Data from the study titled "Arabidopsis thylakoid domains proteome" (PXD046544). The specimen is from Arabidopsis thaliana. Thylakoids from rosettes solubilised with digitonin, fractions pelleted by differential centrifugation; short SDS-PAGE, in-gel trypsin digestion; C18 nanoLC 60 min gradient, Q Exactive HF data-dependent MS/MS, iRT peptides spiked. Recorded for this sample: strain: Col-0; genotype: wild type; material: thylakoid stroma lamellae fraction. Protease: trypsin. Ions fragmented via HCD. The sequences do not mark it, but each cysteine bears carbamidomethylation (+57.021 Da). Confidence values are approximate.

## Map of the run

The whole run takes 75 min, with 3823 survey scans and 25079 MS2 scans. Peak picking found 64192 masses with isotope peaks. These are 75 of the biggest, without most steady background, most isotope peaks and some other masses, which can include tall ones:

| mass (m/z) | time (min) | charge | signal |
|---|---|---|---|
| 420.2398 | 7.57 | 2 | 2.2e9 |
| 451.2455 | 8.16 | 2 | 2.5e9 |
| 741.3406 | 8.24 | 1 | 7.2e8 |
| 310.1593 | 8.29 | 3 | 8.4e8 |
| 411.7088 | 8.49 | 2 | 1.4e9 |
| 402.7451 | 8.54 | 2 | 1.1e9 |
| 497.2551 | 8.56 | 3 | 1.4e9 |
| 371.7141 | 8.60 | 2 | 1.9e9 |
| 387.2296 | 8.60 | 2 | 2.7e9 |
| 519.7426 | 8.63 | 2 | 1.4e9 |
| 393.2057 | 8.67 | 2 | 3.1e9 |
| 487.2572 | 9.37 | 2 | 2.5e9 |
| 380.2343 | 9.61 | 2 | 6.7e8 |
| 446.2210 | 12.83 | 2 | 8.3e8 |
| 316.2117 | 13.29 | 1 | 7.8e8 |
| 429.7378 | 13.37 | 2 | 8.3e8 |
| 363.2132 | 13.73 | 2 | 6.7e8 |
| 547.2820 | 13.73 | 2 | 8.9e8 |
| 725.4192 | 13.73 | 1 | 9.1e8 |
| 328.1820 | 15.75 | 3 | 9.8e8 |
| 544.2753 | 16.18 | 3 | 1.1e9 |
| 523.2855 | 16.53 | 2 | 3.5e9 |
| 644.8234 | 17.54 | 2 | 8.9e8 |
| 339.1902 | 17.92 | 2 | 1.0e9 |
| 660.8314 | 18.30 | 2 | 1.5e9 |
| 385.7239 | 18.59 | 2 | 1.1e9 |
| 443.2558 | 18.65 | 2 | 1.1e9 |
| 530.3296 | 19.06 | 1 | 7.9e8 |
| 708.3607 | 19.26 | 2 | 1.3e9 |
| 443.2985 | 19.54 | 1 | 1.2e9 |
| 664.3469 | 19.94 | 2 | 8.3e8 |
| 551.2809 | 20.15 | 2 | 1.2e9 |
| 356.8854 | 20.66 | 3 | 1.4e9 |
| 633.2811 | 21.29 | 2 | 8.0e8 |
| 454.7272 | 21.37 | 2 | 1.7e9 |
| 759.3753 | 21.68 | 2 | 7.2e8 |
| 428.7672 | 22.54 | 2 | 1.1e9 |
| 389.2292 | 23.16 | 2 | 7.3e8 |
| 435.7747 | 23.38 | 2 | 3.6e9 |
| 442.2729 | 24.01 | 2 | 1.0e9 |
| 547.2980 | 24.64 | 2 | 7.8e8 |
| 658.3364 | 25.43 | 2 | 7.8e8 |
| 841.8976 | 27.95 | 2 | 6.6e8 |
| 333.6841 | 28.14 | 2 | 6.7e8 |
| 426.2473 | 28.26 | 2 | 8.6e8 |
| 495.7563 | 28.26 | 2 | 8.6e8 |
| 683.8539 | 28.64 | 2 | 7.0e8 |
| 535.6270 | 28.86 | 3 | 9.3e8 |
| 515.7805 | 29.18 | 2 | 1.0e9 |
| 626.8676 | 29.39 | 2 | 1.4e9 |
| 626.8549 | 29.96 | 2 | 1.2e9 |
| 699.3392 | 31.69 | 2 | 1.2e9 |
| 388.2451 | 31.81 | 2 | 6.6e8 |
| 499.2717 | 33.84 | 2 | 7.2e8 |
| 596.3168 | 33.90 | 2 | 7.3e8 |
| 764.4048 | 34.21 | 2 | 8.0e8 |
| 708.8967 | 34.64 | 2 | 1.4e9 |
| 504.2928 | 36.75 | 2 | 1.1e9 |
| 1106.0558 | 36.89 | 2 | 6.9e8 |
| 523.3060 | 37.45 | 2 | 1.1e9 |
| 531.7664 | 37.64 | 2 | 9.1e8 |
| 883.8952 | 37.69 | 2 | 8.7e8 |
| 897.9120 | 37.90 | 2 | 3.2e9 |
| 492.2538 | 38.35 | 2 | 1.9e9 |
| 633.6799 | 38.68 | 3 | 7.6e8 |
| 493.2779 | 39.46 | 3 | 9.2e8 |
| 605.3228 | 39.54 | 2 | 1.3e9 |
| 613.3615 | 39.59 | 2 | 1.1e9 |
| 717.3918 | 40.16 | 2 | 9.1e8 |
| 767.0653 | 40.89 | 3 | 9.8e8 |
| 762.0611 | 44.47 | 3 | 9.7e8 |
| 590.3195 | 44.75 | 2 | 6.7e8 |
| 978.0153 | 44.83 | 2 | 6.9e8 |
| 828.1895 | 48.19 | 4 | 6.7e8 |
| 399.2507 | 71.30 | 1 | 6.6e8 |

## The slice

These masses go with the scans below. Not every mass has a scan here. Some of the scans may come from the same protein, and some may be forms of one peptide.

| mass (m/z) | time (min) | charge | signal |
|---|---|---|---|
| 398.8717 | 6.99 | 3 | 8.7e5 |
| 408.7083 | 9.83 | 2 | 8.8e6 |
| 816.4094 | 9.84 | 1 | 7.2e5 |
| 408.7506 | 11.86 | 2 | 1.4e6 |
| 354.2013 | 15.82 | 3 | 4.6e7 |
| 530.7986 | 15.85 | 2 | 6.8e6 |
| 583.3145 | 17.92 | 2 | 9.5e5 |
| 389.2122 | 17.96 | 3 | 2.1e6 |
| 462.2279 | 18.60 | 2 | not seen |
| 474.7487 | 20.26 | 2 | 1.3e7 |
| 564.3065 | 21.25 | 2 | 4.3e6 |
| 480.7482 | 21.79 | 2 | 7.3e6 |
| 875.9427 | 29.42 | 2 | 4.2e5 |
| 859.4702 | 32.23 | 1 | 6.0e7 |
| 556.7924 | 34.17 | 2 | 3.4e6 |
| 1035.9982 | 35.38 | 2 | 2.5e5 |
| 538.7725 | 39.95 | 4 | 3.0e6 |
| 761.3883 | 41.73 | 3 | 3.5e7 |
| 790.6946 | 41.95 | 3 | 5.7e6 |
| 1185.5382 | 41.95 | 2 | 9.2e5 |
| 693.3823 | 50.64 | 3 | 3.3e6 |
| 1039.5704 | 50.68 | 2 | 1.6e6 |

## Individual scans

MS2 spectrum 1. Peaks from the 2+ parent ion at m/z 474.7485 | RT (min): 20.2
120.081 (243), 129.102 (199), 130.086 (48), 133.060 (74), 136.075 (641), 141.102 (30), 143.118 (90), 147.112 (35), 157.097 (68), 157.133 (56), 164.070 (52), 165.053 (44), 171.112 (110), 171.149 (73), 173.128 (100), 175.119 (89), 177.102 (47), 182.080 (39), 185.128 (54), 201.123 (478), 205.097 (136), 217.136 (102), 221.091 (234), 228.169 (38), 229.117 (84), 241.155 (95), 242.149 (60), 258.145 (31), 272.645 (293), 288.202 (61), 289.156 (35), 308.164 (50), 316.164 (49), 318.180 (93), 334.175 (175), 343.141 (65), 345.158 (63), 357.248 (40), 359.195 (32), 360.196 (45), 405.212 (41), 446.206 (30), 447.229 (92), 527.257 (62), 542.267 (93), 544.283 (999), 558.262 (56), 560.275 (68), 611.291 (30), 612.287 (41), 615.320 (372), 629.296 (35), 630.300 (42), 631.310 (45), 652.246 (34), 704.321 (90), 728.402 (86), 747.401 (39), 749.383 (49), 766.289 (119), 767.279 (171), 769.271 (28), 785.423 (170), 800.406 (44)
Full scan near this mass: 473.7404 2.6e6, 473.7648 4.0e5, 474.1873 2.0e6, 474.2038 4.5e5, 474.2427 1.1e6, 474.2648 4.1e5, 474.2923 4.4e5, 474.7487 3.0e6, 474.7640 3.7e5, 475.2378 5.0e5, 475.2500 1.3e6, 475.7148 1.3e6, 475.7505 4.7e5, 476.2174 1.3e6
Labelled peaks: none
Potential peptides: not identified

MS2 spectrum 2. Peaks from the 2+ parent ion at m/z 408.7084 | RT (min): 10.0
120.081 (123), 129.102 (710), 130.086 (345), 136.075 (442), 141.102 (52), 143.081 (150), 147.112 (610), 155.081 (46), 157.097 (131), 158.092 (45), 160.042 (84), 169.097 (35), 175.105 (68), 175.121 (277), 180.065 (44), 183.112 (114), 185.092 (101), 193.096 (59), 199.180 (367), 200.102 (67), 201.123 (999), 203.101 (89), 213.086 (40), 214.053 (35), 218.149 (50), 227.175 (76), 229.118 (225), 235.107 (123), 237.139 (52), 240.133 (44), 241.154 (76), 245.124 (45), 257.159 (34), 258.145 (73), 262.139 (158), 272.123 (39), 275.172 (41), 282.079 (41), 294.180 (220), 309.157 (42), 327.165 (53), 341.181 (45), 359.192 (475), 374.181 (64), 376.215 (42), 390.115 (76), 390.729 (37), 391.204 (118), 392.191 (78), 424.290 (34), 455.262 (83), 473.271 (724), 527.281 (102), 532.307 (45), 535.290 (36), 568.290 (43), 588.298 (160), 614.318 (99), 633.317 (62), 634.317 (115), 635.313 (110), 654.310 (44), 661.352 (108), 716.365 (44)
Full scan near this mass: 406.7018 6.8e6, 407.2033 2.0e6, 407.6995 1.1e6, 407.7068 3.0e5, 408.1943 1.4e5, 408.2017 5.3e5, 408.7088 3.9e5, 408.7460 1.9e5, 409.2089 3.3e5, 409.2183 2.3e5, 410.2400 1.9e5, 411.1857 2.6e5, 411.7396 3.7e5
Labelled peaks:
147.112 → y1
218.149 → y2
376.215 → y4
473.271 → y5
237.139 → y5^2
588.298 → y6
229.118 → b2
129.102 → y1-H2O
130.086 → y1-NH3
359.192 → y4-NH3
455.262 → y5-H2O
201.123 → a2
155.081 → internal PG
185.092 → internal DP-CO
213.086 → internal DP
327.165 → internal PGTA
Potential peptides:
1. DLDPGTAK | 0.98
From: Protein COFACTOR ASSEMBLY OF COMPLEX C SUBUNIT B CCB3, chloroplastic (CCB3, Q8RWM7)

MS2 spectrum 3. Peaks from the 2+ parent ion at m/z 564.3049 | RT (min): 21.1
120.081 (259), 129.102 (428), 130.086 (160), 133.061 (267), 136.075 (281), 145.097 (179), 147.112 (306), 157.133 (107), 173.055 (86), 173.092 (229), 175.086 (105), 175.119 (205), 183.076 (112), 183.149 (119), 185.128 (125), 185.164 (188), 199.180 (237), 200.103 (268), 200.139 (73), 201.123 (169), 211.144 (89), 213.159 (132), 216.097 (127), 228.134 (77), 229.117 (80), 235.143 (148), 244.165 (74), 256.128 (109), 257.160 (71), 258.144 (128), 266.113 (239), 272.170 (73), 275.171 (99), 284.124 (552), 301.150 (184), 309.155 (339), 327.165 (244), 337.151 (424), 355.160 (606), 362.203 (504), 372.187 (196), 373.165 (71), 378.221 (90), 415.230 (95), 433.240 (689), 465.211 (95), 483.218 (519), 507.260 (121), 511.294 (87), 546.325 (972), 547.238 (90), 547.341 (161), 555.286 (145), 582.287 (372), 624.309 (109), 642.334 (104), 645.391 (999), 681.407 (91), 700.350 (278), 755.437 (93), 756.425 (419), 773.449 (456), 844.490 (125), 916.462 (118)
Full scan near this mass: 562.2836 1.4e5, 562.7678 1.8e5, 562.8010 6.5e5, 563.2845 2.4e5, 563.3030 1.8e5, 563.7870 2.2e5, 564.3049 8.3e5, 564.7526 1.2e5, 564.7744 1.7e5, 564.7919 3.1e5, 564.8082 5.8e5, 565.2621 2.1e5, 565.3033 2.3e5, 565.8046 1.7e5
Labelled peaks:
147.112 → y1
275.171 → y2
362.203 → y3
433.240 → y4
546.325 → y5
645.391 → y6
773.449 → y7
844.490 → y8
183.076 → b2
284.124 → b3
355.160 → b4
483.218 → b5
582.287 → b6
129.102 → y1-H2O
130.086 → y1-NH3
257.160 → y2-H2O
258.144 → y2-NH3
415.230 → y4-H2O
755.437 → y7-H2O
756.425 → y7-NH3
378.221 → y7-H2O^2
266.113 → b3-H2O
337.151 → b4-H2O
465.211 → b5-H2O
256.128 → a3
327.165 → a4
145.097 → internal AT-CO
157.133 → internal LA-CO
173.092 → internal AT
185.128 → internal LA
185.164 → internal VL-CO
200.103 → internal AQ
200.139 → internal QV-CO
213.159 → internal VL
216.097 → internal SQ
228.134 → internal QV
301.150 → internal TAQ
372.187 → internal ATAQ
Potential peptides:
1. [Gln->pyro-Glu]-QATAQVLASQK | 0.99
From: Membrane-associated protein VIPP1, chloroplastic (VIPP1, O80796)

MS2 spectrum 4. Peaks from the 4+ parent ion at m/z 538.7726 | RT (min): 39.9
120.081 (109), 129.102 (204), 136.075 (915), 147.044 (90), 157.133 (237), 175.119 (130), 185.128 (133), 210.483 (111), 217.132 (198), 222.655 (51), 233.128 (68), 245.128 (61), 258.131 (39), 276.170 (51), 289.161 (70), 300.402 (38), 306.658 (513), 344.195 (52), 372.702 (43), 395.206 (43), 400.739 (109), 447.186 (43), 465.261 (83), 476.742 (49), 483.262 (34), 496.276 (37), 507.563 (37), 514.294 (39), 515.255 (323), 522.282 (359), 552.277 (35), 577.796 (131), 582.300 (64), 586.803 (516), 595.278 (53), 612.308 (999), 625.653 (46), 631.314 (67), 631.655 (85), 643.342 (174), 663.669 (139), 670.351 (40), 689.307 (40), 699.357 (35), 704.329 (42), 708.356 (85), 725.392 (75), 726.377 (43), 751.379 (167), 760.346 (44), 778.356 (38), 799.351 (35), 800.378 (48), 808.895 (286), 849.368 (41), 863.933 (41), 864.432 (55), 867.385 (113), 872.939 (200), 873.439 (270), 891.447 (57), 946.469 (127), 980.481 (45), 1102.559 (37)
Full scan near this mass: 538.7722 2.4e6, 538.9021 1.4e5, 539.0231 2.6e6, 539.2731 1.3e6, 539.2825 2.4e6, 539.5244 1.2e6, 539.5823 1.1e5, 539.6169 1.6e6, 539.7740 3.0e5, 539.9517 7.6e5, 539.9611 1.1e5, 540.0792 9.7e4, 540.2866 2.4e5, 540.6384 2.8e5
Labelled peaks:
175.119 → y1
222.655 → y3^2
344.195 → y5^2
400.739 → y6^2
465.261 → y7^2
522.282 → y8^2
586.803 → y9^2
643.342 → y10^2
751.379 → y12^2
808.895 → y13^2
872.939 → y14^2
582.300 → y14^3
946.469 → y15^2
631.314 → y15^3
663.669 → y16^3
867.385 → b7
980.481 → b8
670.351 → y5-NH3
577.796 → y9-H2O^2
699.357 → y11-NH3^2
800.378 → y13-NH3^2
863.933 → y14-H2O^2
864.432 → y14-NH3^2
849.368 → b7-H2O
233.128 → a2
217.132 → internal PF-CO
245.128 → internal PF
276.170 → internal FK
120.081 → immonium F
136.075 → immonium Y
873.439 → y14^2 iso1
Potential peptides:
1. YPFKDSEIENELNELRR | 0.99
From: Membrane-associated protein VIPP1, chloroplastic (VIPP1, O80796)
Another precursor seems to contribute: AILSEFTEIPPENR [z=3] - b2 185.128, y2 289.161, y4 515.255, y5 612.308, y6 725.392, b8 891.447

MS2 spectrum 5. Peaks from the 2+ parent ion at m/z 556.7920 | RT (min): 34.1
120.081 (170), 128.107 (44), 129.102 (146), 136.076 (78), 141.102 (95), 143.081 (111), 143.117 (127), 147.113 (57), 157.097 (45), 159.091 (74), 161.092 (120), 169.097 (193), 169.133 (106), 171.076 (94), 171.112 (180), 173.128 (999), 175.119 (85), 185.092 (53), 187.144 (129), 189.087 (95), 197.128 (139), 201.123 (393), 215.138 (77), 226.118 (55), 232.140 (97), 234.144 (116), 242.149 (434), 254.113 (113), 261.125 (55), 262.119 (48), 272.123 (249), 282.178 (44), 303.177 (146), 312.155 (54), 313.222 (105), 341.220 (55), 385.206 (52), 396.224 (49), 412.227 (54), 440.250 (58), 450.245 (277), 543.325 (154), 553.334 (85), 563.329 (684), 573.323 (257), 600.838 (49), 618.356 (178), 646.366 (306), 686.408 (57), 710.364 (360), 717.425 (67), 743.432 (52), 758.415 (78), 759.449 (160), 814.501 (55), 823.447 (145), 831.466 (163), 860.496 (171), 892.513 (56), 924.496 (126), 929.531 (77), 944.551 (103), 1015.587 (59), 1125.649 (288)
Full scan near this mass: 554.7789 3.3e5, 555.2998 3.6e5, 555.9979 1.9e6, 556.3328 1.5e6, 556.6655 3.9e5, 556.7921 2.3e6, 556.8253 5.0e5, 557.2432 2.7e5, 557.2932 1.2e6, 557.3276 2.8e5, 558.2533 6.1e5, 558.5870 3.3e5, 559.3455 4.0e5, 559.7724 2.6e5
Labelled peaks:
175.119 → y1
232.140 → y2
303.177 → y3
450.245 → y4
563.329 → y5
710.364 → y6
823.447 → y7
412.227 → y7^2
924.496 → y8
189.087 → b2
646.366 → y6-CH4SO
759.449 → y7-CH4SO
860.496 → y8-CH4SO
171.076 → b2-H2O
272.123 → b3-H2O
385.206 → b4-H2O
161.092 → a2
120.081 → immonium F
Potential peptides:
1. STTLM[Oxidation]LFAGR | 0.99
From: Photosystem I reaction center subunit psaK, chloroplastic (PSAK, Q9SUI5)

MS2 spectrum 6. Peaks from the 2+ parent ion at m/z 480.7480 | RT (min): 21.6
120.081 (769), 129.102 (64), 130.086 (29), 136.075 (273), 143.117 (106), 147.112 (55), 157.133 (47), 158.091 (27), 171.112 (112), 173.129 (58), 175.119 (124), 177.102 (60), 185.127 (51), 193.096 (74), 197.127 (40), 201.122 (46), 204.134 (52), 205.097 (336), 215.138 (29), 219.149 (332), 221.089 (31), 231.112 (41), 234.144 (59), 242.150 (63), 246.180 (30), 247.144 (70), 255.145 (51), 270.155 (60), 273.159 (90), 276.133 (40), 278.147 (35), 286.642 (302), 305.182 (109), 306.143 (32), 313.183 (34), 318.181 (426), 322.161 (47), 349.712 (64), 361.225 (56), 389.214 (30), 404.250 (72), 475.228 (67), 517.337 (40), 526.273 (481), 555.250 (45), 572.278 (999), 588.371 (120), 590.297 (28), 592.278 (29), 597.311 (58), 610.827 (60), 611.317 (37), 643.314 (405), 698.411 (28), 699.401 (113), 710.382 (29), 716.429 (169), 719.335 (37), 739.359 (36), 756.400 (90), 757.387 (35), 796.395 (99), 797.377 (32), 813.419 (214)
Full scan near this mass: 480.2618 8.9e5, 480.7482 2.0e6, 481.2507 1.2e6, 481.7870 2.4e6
Labelled peaks:
175.119 → y1
475.228 → y4
572.278 → y5
286.642 → y5^2
643.314 → y6
322.161 → y6^2
756.400 → y7
813.419 → y8
205.097 → b2
318.181 → b3
389.214 → b4
158.091 → y1-NH3
555.250 → y5-NH3
796.395 → y8-NH3
177.102 → a2
361.225 → a4
143.117 → internal GL-CO
157.133 → internal LA-CO
171.112 → internal GL
185.127 → internal LA
242.150 → internal GLA
120.081 → immonium F
Potential peptides:
1. FGLAPS[Formyl]ANR | 0.85
2. other | 0.15
From: Photosystem I reaction center subunit psaK, chloroplastic (PSAK, Q9SUI5)

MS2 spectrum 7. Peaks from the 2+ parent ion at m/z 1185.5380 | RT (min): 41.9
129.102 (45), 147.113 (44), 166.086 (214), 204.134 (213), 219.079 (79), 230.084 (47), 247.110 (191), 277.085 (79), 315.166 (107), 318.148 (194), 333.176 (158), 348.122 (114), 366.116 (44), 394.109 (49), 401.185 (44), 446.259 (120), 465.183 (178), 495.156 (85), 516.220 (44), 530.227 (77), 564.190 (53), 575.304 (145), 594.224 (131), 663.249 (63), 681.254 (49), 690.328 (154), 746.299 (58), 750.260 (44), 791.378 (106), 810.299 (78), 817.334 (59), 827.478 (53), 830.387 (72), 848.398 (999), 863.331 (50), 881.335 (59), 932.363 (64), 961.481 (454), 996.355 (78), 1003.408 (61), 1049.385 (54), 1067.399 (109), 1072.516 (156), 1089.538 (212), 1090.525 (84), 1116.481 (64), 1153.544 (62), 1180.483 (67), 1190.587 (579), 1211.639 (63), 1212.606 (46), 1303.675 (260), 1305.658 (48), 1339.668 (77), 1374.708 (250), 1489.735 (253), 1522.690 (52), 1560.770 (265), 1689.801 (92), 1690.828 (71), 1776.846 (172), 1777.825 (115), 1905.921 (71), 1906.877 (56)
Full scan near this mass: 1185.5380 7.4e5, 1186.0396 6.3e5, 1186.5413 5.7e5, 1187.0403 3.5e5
Labelled peaks:
147.113 → y1
204.134 → y2
333.176 → y3
446.259 → y4
575.304 → y5
690.328 → y6
791.378 → y7
848.398 → y8
961.481 → y9
1089.538 → y10
1190.587 → y11
1303.675 → y12
1374.708 → y13
1489.735 → y14
1560.770 → y15
1689.801 → y16
1776.846 → y17
247.110 → b2
318.148 → b3
465.183 → b4
594.224 → b5
681.254 → b6
810.299 → b7
881.335 → b8
996.355 → b9
1067.399 → b10
1180.483 → b11
129.102 → y1-H2O
315.166 → y3-H2O
830.387 → y8-H2O
1072.516 → y10-NH3
401.185 → b4-CH4SO
530.227 → b5-CH4SO
663.249 → b6-H2O
746.299 → b7-CH4SO
817.334 → b8-CH4SO
863.331 → b8-H2O
932.363 → b9-CH4SO
1049.385 → b10-H2O
1116.481 → b11-CH4SO
219.079 → internal M[Oxidation]A
277.085 → internal M[Oxidation]E
348.122 → internal AM[Oxidation]E
366.116 → internal M[Oxidation]AM[Oxidation]
495.156 → internal M[Oxidation]AM[Oxidation]E
Potential peptides:
1. VM[Oxidation]AM[Oxidation]ESEADALTQIGTDELEGK | 0.99
From: Membrane-associated protein VIPP1, chloroplastic (VIPP1, O80796)

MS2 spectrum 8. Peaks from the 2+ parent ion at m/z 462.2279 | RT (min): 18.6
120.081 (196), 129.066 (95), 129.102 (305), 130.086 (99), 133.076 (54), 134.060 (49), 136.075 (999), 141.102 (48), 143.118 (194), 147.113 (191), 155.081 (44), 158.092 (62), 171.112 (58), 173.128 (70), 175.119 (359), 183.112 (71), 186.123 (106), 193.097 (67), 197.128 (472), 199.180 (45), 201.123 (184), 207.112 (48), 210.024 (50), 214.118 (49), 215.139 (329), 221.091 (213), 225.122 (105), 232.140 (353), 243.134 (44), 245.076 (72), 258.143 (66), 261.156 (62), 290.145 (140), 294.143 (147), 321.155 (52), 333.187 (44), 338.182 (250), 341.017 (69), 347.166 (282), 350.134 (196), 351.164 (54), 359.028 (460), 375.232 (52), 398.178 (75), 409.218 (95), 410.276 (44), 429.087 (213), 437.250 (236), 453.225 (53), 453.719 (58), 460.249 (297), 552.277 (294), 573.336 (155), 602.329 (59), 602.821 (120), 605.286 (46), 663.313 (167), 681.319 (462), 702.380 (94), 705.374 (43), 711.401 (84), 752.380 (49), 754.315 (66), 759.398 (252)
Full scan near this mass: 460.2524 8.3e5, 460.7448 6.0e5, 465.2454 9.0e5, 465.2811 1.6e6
Labelled peaks:
175.119 → y1
338.182 → y2
437.250 → y3
552.277 → y4
681.319 → y5
243.134 → b2
158.092 → y1-NH3
321.155 → y2-NH3
663.313 → y5-H2O
225.122 → b2-H2O
215.139 → a2
453.225 → precursor-H2O^2
136.075 → immonium Y
Potential peptides:
1. EIEDVYR | 0.90
From: Magnesium-chelatase subunit ChlH, chloroplastic (CHLH, Q9FNB0)

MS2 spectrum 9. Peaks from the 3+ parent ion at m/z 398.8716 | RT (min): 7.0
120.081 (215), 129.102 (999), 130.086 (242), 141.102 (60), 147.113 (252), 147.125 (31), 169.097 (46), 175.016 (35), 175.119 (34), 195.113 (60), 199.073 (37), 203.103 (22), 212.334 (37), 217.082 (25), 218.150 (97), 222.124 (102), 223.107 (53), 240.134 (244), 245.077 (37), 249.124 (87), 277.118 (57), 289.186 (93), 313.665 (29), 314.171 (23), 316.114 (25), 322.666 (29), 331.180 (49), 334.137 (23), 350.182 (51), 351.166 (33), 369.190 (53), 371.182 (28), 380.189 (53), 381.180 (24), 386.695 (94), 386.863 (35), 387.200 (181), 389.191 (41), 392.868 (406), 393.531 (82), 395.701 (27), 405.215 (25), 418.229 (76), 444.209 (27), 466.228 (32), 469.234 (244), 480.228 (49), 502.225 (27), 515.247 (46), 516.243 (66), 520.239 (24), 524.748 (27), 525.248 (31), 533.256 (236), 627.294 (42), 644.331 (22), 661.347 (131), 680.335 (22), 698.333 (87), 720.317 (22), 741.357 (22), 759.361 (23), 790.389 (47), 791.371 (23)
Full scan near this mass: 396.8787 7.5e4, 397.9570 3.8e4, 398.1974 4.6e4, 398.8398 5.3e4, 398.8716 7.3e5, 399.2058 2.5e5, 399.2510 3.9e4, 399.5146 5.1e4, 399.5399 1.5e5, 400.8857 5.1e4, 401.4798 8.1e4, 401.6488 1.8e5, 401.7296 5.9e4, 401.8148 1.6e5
Labelled peaks:
147.113 → y1
218.150 → y2
289.186 → y3
418.229 → y4
533.256 → y5
661.347 → y6
331.180 → y6^2
790.389 → y7
395.701 → y7^2
469.234 → y8^2
405.215 → b3
389.191 → b6^2
524.748 → b9^2
129.102 → y1-H2O
130.086 → y1-NH3
515.247 → y5-H2O
322.666 → y6-NH3^2
386.695 → y7-H2O^2
240.134 → b2-H2O
387.200 → b3-H2O
516.243 → b4-H2O
644.331 → b5-H2O
759.361 → b6-H2O
380.189 → b6-H2O^2
480.228 → b8-H2O^2
392.868 → precursor-H2O^3
217.082 → internal DE-CO
245.077 → internal DE
249.124 → internal FE-CO
277.118 → internal FE
316.114 → internal DEA
444.209 → internal KDEA
520.239 → internal FEKD
120.081 → immonium F
525.248 → b9^2 iso1
Potential peptides:
1. EKFEKDEAAK | 0.99
From: hypothetical protein (AT9943_LOCUS7996, A0A7G2ECP5)

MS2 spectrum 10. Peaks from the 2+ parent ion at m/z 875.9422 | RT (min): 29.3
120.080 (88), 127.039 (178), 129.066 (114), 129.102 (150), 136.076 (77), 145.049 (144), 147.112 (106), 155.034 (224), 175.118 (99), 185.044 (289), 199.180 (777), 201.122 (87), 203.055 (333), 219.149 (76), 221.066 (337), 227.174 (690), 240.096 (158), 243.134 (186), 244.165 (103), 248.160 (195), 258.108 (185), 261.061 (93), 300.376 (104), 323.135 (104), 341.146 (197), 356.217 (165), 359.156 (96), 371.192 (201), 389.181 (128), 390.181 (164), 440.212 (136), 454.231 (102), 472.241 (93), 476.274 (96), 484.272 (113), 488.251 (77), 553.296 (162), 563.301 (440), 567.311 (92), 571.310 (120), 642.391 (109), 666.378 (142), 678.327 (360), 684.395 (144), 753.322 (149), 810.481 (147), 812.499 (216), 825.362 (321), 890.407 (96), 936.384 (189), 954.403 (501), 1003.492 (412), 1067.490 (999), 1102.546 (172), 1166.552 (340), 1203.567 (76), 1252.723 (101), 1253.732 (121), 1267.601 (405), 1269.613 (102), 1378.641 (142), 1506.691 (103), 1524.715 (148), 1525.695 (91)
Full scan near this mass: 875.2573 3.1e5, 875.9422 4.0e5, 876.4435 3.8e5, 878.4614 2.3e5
Labelled peaks:
147.112 → y1
248.160 → y2
476.274 → y4
563.301 → y5
678.327 → y6
825.362 → y7
954.403 → y8
1067.490 → y9
1166.552 → y10
1267.601 → y11
1524.715 → y13
227.174 → b2
356.217 → b3
484.272 → b4
684.395 → b6
129.102 → y1-H2O
890.407 → y8-CH4SO
936.384 → y8-H2O
1003.492 → y9-CH4SO
1378.641 → y12-NH3
1506.691 → y13-H2O
567.311 → b5-H2O
666.378 → b6-H2O
199.180 → a2
201.122 → internal TV
240.096 → internal EQ-H2O
243.134 → internal LE
258.108 → internal EQ
341.146 → internal EQT-H2O
359.156 → internal EQT
371.192 → internal LEQ
472.241 → internal LEQT
Potential peptides:
1. ILEQTVIEM[Oxidation]N[Deamidated]SDLTK | 0.99
From: Membrane-associated protein VIPP1, chloroplastic (VIPP1, O80796)

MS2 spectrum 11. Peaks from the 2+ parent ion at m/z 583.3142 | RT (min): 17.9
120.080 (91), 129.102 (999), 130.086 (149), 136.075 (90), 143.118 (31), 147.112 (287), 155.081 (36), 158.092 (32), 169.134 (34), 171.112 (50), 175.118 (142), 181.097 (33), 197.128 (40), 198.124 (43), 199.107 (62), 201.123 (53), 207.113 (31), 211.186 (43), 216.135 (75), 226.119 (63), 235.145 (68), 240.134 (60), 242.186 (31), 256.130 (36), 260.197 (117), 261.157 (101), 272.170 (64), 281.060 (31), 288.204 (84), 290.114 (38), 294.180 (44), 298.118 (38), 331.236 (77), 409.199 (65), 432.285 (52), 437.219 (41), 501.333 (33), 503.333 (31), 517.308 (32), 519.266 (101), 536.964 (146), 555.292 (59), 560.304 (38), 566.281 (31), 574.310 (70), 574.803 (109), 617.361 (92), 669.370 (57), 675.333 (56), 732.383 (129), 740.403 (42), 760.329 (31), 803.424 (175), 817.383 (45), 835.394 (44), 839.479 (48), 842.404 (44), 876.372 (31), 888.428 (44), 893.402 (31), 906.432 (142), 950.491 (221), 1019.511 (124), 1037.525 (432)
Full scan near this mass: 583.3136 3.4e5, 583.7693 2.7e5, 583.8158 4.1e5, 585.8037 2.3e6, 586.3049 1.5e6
Labelled peaks:
147.112 → y1
260.197 → y2
331.236 → y3
432.285 → y4
617.361 → y6
732.383 → y7
803.424 → y8
950.491 → y9
1037.525 → y10
519.266 → y10^2
216.135 → b2
835.394 → b8
906.432 → b9
1019.511 → b10
129.102 → y1-H2O
130.086 → y1-NH3
242.186 → y2-H2O
198.124 → b2-H2O
199.107 → b2-NH3
817.383 → b8-H2O
409.199 → b8-H2O^2
888.428 → b9-H2O
574.310 → precursor-H2O^2
574.803 → precursor-NH3^2
120.080 → immonium F
Potential peptides:
1. KSFADNATALK | 0.99
From: Membrane-associated protein VIPP1, chloroplastic (VIPP1, O80796)

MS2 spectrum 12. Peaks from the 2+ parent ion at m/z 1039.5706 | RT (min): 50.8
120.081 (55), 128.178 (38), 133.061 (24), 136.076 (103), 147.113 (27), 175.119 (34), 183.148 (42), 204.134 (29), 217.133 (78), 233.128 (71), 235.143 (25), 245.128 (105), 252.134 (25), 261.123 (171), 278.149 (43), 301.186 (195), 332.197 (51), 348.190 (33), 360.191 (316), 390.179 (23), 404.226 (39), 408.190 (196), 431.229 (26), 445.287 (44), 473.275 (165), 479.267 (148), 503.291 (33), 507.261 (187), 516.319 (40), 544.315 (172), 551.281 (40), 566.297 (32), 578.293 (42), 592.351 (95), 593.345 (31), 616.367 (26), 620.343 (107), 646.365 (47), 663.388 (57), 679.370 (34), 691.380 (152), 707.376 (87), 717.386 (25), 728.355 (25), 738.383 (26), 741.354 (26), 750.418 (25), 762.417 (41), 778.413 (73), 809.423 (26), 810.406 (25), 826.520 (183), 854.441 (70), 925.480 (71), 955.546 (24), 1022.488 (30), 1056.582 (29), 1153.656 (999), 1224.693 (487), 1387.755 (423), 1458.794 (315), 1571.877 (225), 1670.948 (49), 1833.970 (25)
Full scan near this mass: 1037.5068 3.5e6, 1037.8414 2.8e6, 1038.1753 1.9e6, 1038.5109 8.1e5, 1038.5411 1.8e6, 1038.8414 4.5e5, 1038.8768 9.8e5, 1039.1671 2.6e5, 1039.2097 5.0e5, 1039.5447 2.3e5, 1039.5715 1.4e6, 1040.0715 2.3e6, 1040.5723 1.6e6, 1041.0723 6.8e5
Labelled peaks:
175.119 → y1
404.226 → y3
503.291 → y4
826.520 → y7
1153.656 → y10
1224.693 → y11
1387.755 → y12
1458.794 → y13
1571.877 → y14
1670.948 → y15
245.128 → b2
408.190 → b3
507.261 → b4
620.343 → b5
691.380 → b6
854.441 → b7
925.480 → b8
390.179 → b3-H2O
217.133 → a2
479.267 → a4
592.351 → a5
663.388 → a6
233.128 → internal PY-CO
261.123 → internal PY
348.190 → internal LAY
360.191 → internal PYV
473.275 → internal PYVL
544.315 → internal PYVLA
707.376 → internal PYVLAY
120.081 → immonium F
136.076 → immonium Y
Potential peptides:
1. FPYVLAYAPTEPILVQTR | 0.99
From: Protein COFACTOR ASSEMBLY OF COMPLEX C SUBUNIT B CCB3, chloroplastic (CCB3, Q8RWM7)

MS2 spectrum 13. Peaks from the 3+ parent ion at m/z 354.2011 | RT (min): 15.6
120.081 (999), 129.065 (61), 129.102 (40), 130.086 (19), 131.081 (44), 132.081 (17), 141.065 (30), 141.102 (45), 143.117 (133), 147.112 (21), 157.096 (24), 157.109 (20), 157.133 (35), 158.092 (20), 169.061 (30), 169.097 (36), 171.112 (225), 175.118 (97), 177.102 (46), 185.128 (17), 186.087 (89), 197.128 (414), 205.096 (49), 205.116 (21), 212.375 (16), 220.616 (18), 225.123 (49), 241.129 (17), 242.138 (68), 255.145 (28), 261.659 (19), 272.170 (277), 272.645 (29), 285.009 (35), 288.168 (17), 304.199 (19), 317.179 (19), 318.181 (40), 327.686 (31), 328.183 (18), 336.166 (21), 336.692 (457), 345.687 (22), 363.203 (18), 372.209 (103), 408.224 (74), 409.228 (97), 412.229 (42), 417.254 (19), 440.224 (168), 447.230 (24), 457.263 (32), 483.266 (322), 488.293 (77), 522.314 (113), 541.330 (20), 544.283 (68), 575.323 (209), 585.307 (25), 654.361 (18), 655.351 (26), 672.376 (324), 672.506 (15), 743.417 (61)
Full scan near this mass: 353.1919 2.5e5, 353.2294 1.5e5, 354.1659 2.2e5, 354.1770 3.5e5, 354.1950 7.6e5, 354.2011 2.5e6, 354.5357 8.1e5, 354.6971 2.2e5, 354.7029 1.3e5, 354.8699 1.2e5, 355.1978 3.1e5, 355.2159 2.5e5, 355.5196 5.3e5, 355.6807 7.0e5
Against scan 6, the neutral mass is about 100.10 Da heavier. The peaks in common include that scan's b2 and b3. Moved by the same mass, divided by the ion's charge: that scan's y4 to 575.323 (y5 here), y5 to 672.376 (y6 here), y5^2 to 336.692 (y6^2 here), y6 to 743.417 (y7 here), y6^2 to 372.209 (y7^2 here).
Labelled peaks:
147.112 → y1
417.254 → y3
488.293 → y4
575.323 → y5
288.168 → y5^2
672.376 → y6
336.692 → y6^2
743.417 → y7
372.209 → y7^2
457.263 → y9^2
205.096 → b2
318.181 → b3
129.102 → y1-H2O
130.086 → y1-NH3
654.361 → y6-H2O
655.351 → y6-NH3
327.686 → y6-H2O^2
363.203 → y7-H2O^2
177.102 → a2
141.102 → internal AP-CO
143.117 → internal GL-CO
157.133 → internal LA-CO
158.092 → internal AN-CO
169.097 → internal AP
171.112 → internal GL
185.128 → internal LA
186.087 → internal AN
120.081 → immonium F
Potential peptides:
1. FGLAPSANRK | 0.99
From: Photosystem I reaction center subunit psaK, chloroplastic (PSAK, Q9SUI5)

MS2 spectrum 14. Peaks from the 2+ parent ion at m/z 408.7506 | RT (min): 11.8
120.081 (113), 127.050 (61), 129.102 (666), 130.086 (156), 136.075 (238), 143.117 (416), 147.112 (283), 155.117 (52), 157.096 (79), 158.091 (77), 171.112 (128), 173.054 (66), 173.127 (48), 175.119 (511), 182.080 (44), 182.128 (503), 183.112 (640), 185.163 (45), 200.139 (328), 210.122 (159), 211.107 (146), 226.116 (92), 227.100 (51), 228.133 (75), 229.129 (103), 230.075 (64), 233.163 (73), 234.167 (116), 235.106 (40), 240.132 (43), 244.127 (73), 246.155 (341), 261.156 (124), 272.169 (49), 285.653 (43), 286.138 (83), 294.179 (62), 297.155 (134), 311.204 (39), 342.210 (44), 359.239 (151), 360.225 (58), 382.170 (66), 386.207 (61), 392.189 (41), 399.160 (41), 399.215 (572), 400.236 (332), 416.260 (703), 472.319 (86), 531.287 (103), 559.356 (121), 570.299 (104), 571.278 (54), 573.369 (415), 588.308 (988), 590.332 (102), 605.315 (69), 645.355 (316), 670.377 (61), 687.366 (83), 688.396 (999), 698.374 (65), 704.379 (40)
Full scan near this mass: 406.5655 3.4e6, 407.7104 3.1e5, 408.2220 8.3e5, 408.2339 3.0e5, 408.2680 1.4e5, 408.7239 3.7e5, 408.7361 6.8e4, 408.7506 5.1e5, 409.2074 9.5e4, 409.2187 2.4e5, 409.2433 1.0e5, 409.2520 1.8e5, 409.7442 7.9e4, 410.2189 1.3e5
Labelled peaks:
175.119 → y1
246.155 → y2
359.239 → y3
472.319 → y4
573.369 → y5
688.396 → y6
244.127 → b2
158.091 → y1-NH3
229.129 → y2-NH3
342.210 → y3-NH3
226.116 → b2-H2O
227.100 → b2-NH3
400.236 → precursor-NH3^2
Potential peptides:
1. KDTLLAR | 0.99
From: Membrane-associated protein VIPP1, chloroplastic (VIPP1, O80796)

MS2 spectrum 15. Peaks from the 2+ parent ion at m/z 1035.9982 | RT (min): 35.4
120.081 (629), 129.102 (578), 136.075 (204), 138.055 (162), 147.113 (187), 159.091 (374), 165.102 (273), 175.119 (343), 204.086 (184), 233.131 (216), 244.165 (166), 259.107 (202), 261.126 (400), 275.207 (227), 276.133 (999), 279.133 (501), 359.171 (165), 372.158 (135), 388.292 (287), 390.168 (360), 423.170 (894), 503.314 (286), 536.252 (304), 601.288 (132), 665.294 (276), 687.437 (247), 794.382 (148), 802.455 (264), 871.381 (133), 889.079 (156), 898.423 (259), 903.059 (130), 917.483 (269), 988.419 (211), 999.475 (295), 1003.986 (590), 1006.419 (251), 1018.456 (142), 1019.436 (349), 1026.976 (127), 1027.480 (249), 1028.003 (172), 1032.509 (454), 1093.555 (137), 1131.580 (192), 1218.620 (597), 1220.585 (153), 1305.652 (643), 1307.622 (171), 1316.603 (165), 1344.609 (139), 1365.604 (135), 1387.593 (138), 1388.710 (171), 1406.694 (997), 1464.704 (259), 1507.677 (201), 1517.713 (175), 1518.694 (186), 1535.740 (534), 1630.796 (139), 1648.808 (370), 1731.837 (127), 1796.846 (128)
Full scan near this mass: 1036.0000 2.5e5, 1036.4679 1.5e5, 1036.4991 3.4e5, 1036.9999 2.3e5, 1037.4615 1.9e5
Labelled peaks:
147.113 → y1
275.207 → y2
388.292 → y3
503.314 → y4
687.437 → y6
802.455 → y7
917.483 → y8
1032.509 → y9
1131.580 → y10
1218.620 → y11
1305.652 → y12
1406.694 → y13
1535.740 → y14
1648.808 → y15
898.423 → y16^2
276.133 → b2
423.170 → b3
536.252 → b4
665.294 → b5
129.102 → y1-H2O
1517.713 → y14-H2O
1518.694 → y14-NH3
1630.796 → y15-H2O
259.107 → b2-NH3
359.171 → b3-CH4SO
1026.976 → precursor-H2O^2
1027.480 → precursor-NH3^2
233.131 → internal M[Oxidation]L-CO
261.126 → internal M[Oxidation]L
372.158 → internal M[Oxidation]LE-H2O
390.168 → internal M[Oxidation]LE
120.081 → immonium F
Potential peptides:
1. FQM[Oxidation]LETSSVDDDLADLKK | 0.99
From: Membrane-associated protein VIPP1, chloroplastic (VIPP1, O80796)

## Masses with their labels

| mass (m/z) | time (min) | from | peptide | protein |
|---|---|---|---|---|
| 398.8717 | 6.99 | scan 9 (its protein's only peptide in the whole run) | EKFEKDEAAK | hypothetical protein (A0A7G2ECP5) (rests on one peptide) |
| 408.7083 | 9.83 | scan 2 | DLDPGTAK | CCB3 |
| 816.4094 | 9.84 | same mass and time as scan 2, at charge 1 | DLDPGTAK | CCB3 |
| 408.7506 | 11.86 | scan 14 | KDTLLAR | VIPP1 |
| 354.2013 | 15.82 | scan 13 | FGLAPSANRK | PSAK |
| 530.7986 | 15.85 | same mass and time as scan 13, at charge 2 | FGLAPSANRK | PSAK |
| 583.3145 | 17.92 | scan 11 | KSFADNATALK | VIPP1 |
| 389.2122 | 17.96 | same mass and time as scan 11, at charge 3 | KSFADNATALK | VIPP1 |
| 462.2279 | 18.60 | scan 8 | EIEDVYR | CHLH |
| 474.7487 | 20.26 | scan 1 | not assigned | - |
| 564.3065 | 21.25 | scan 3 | [Gln->pyro-Glu]-QATAQVLASQK | VIPP1 |
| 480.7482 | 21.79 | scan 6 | FGLAPS[Formyl]ANR | PSAK |
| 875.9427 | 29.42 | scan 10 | ILEQTVIEM[Oxidation]N[Deamidated]SDLTK | VIPP1 |
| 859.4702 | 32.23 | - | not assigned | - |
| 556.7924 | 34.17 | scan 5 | STTLM[Oxidation]LFAGR | PSAK |
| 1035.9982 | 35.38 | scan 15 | FQM[Oxidation]LETSSVDDDLADLKK | VIPP1 |
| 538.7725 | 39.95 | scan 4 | YPFKDSEIENELNELRR | VIPP1 |
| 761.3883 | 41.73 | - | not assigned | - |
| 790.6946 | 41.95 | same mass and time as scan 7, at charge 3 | VM[Oxidation]AM[Oxidation]ESEADALTQIGTDELEGK | VIPP1 |
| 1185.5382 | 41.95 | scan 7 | VM[Oxidation]AM[Oxidation]ESEADALTQIGTDELEGK | VIPP1 |
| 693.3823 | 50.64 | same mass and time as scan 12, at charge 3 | FPYVLAYAPTEPILVQTR | CCB3 |
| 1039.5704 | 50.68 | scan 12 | FPYVLAYAPTEPILVQTR | CCB3 |

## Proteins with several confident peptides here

- Scans 2 and 12: 2 peptides of Protein COFACTOR ASSEMBLY OF COMPLEX C SUBUNIT B CCB3, chloroplastic (CCB3, Q8RWM7). These scans cover residues 73-80 and 114-131 of its 174 residues.
- Scans 3, 4, 7, 10, 11, 14 and 15: 7 peptides of Membrane-associated protein VIPP1, chloroplastic (VIPP1, O80796). These scans cover residues 99-113, 116-126, 166-176, 207-213, 246-285 and 309-325 of its 330 residues.
- Scans 5, 6 and 13: 3 peptides of Photosystem I reaction center subunit psaK, chloroplastic (PSAK, Q9SUI5). These scans cover residues 60-79 of its 130 residues.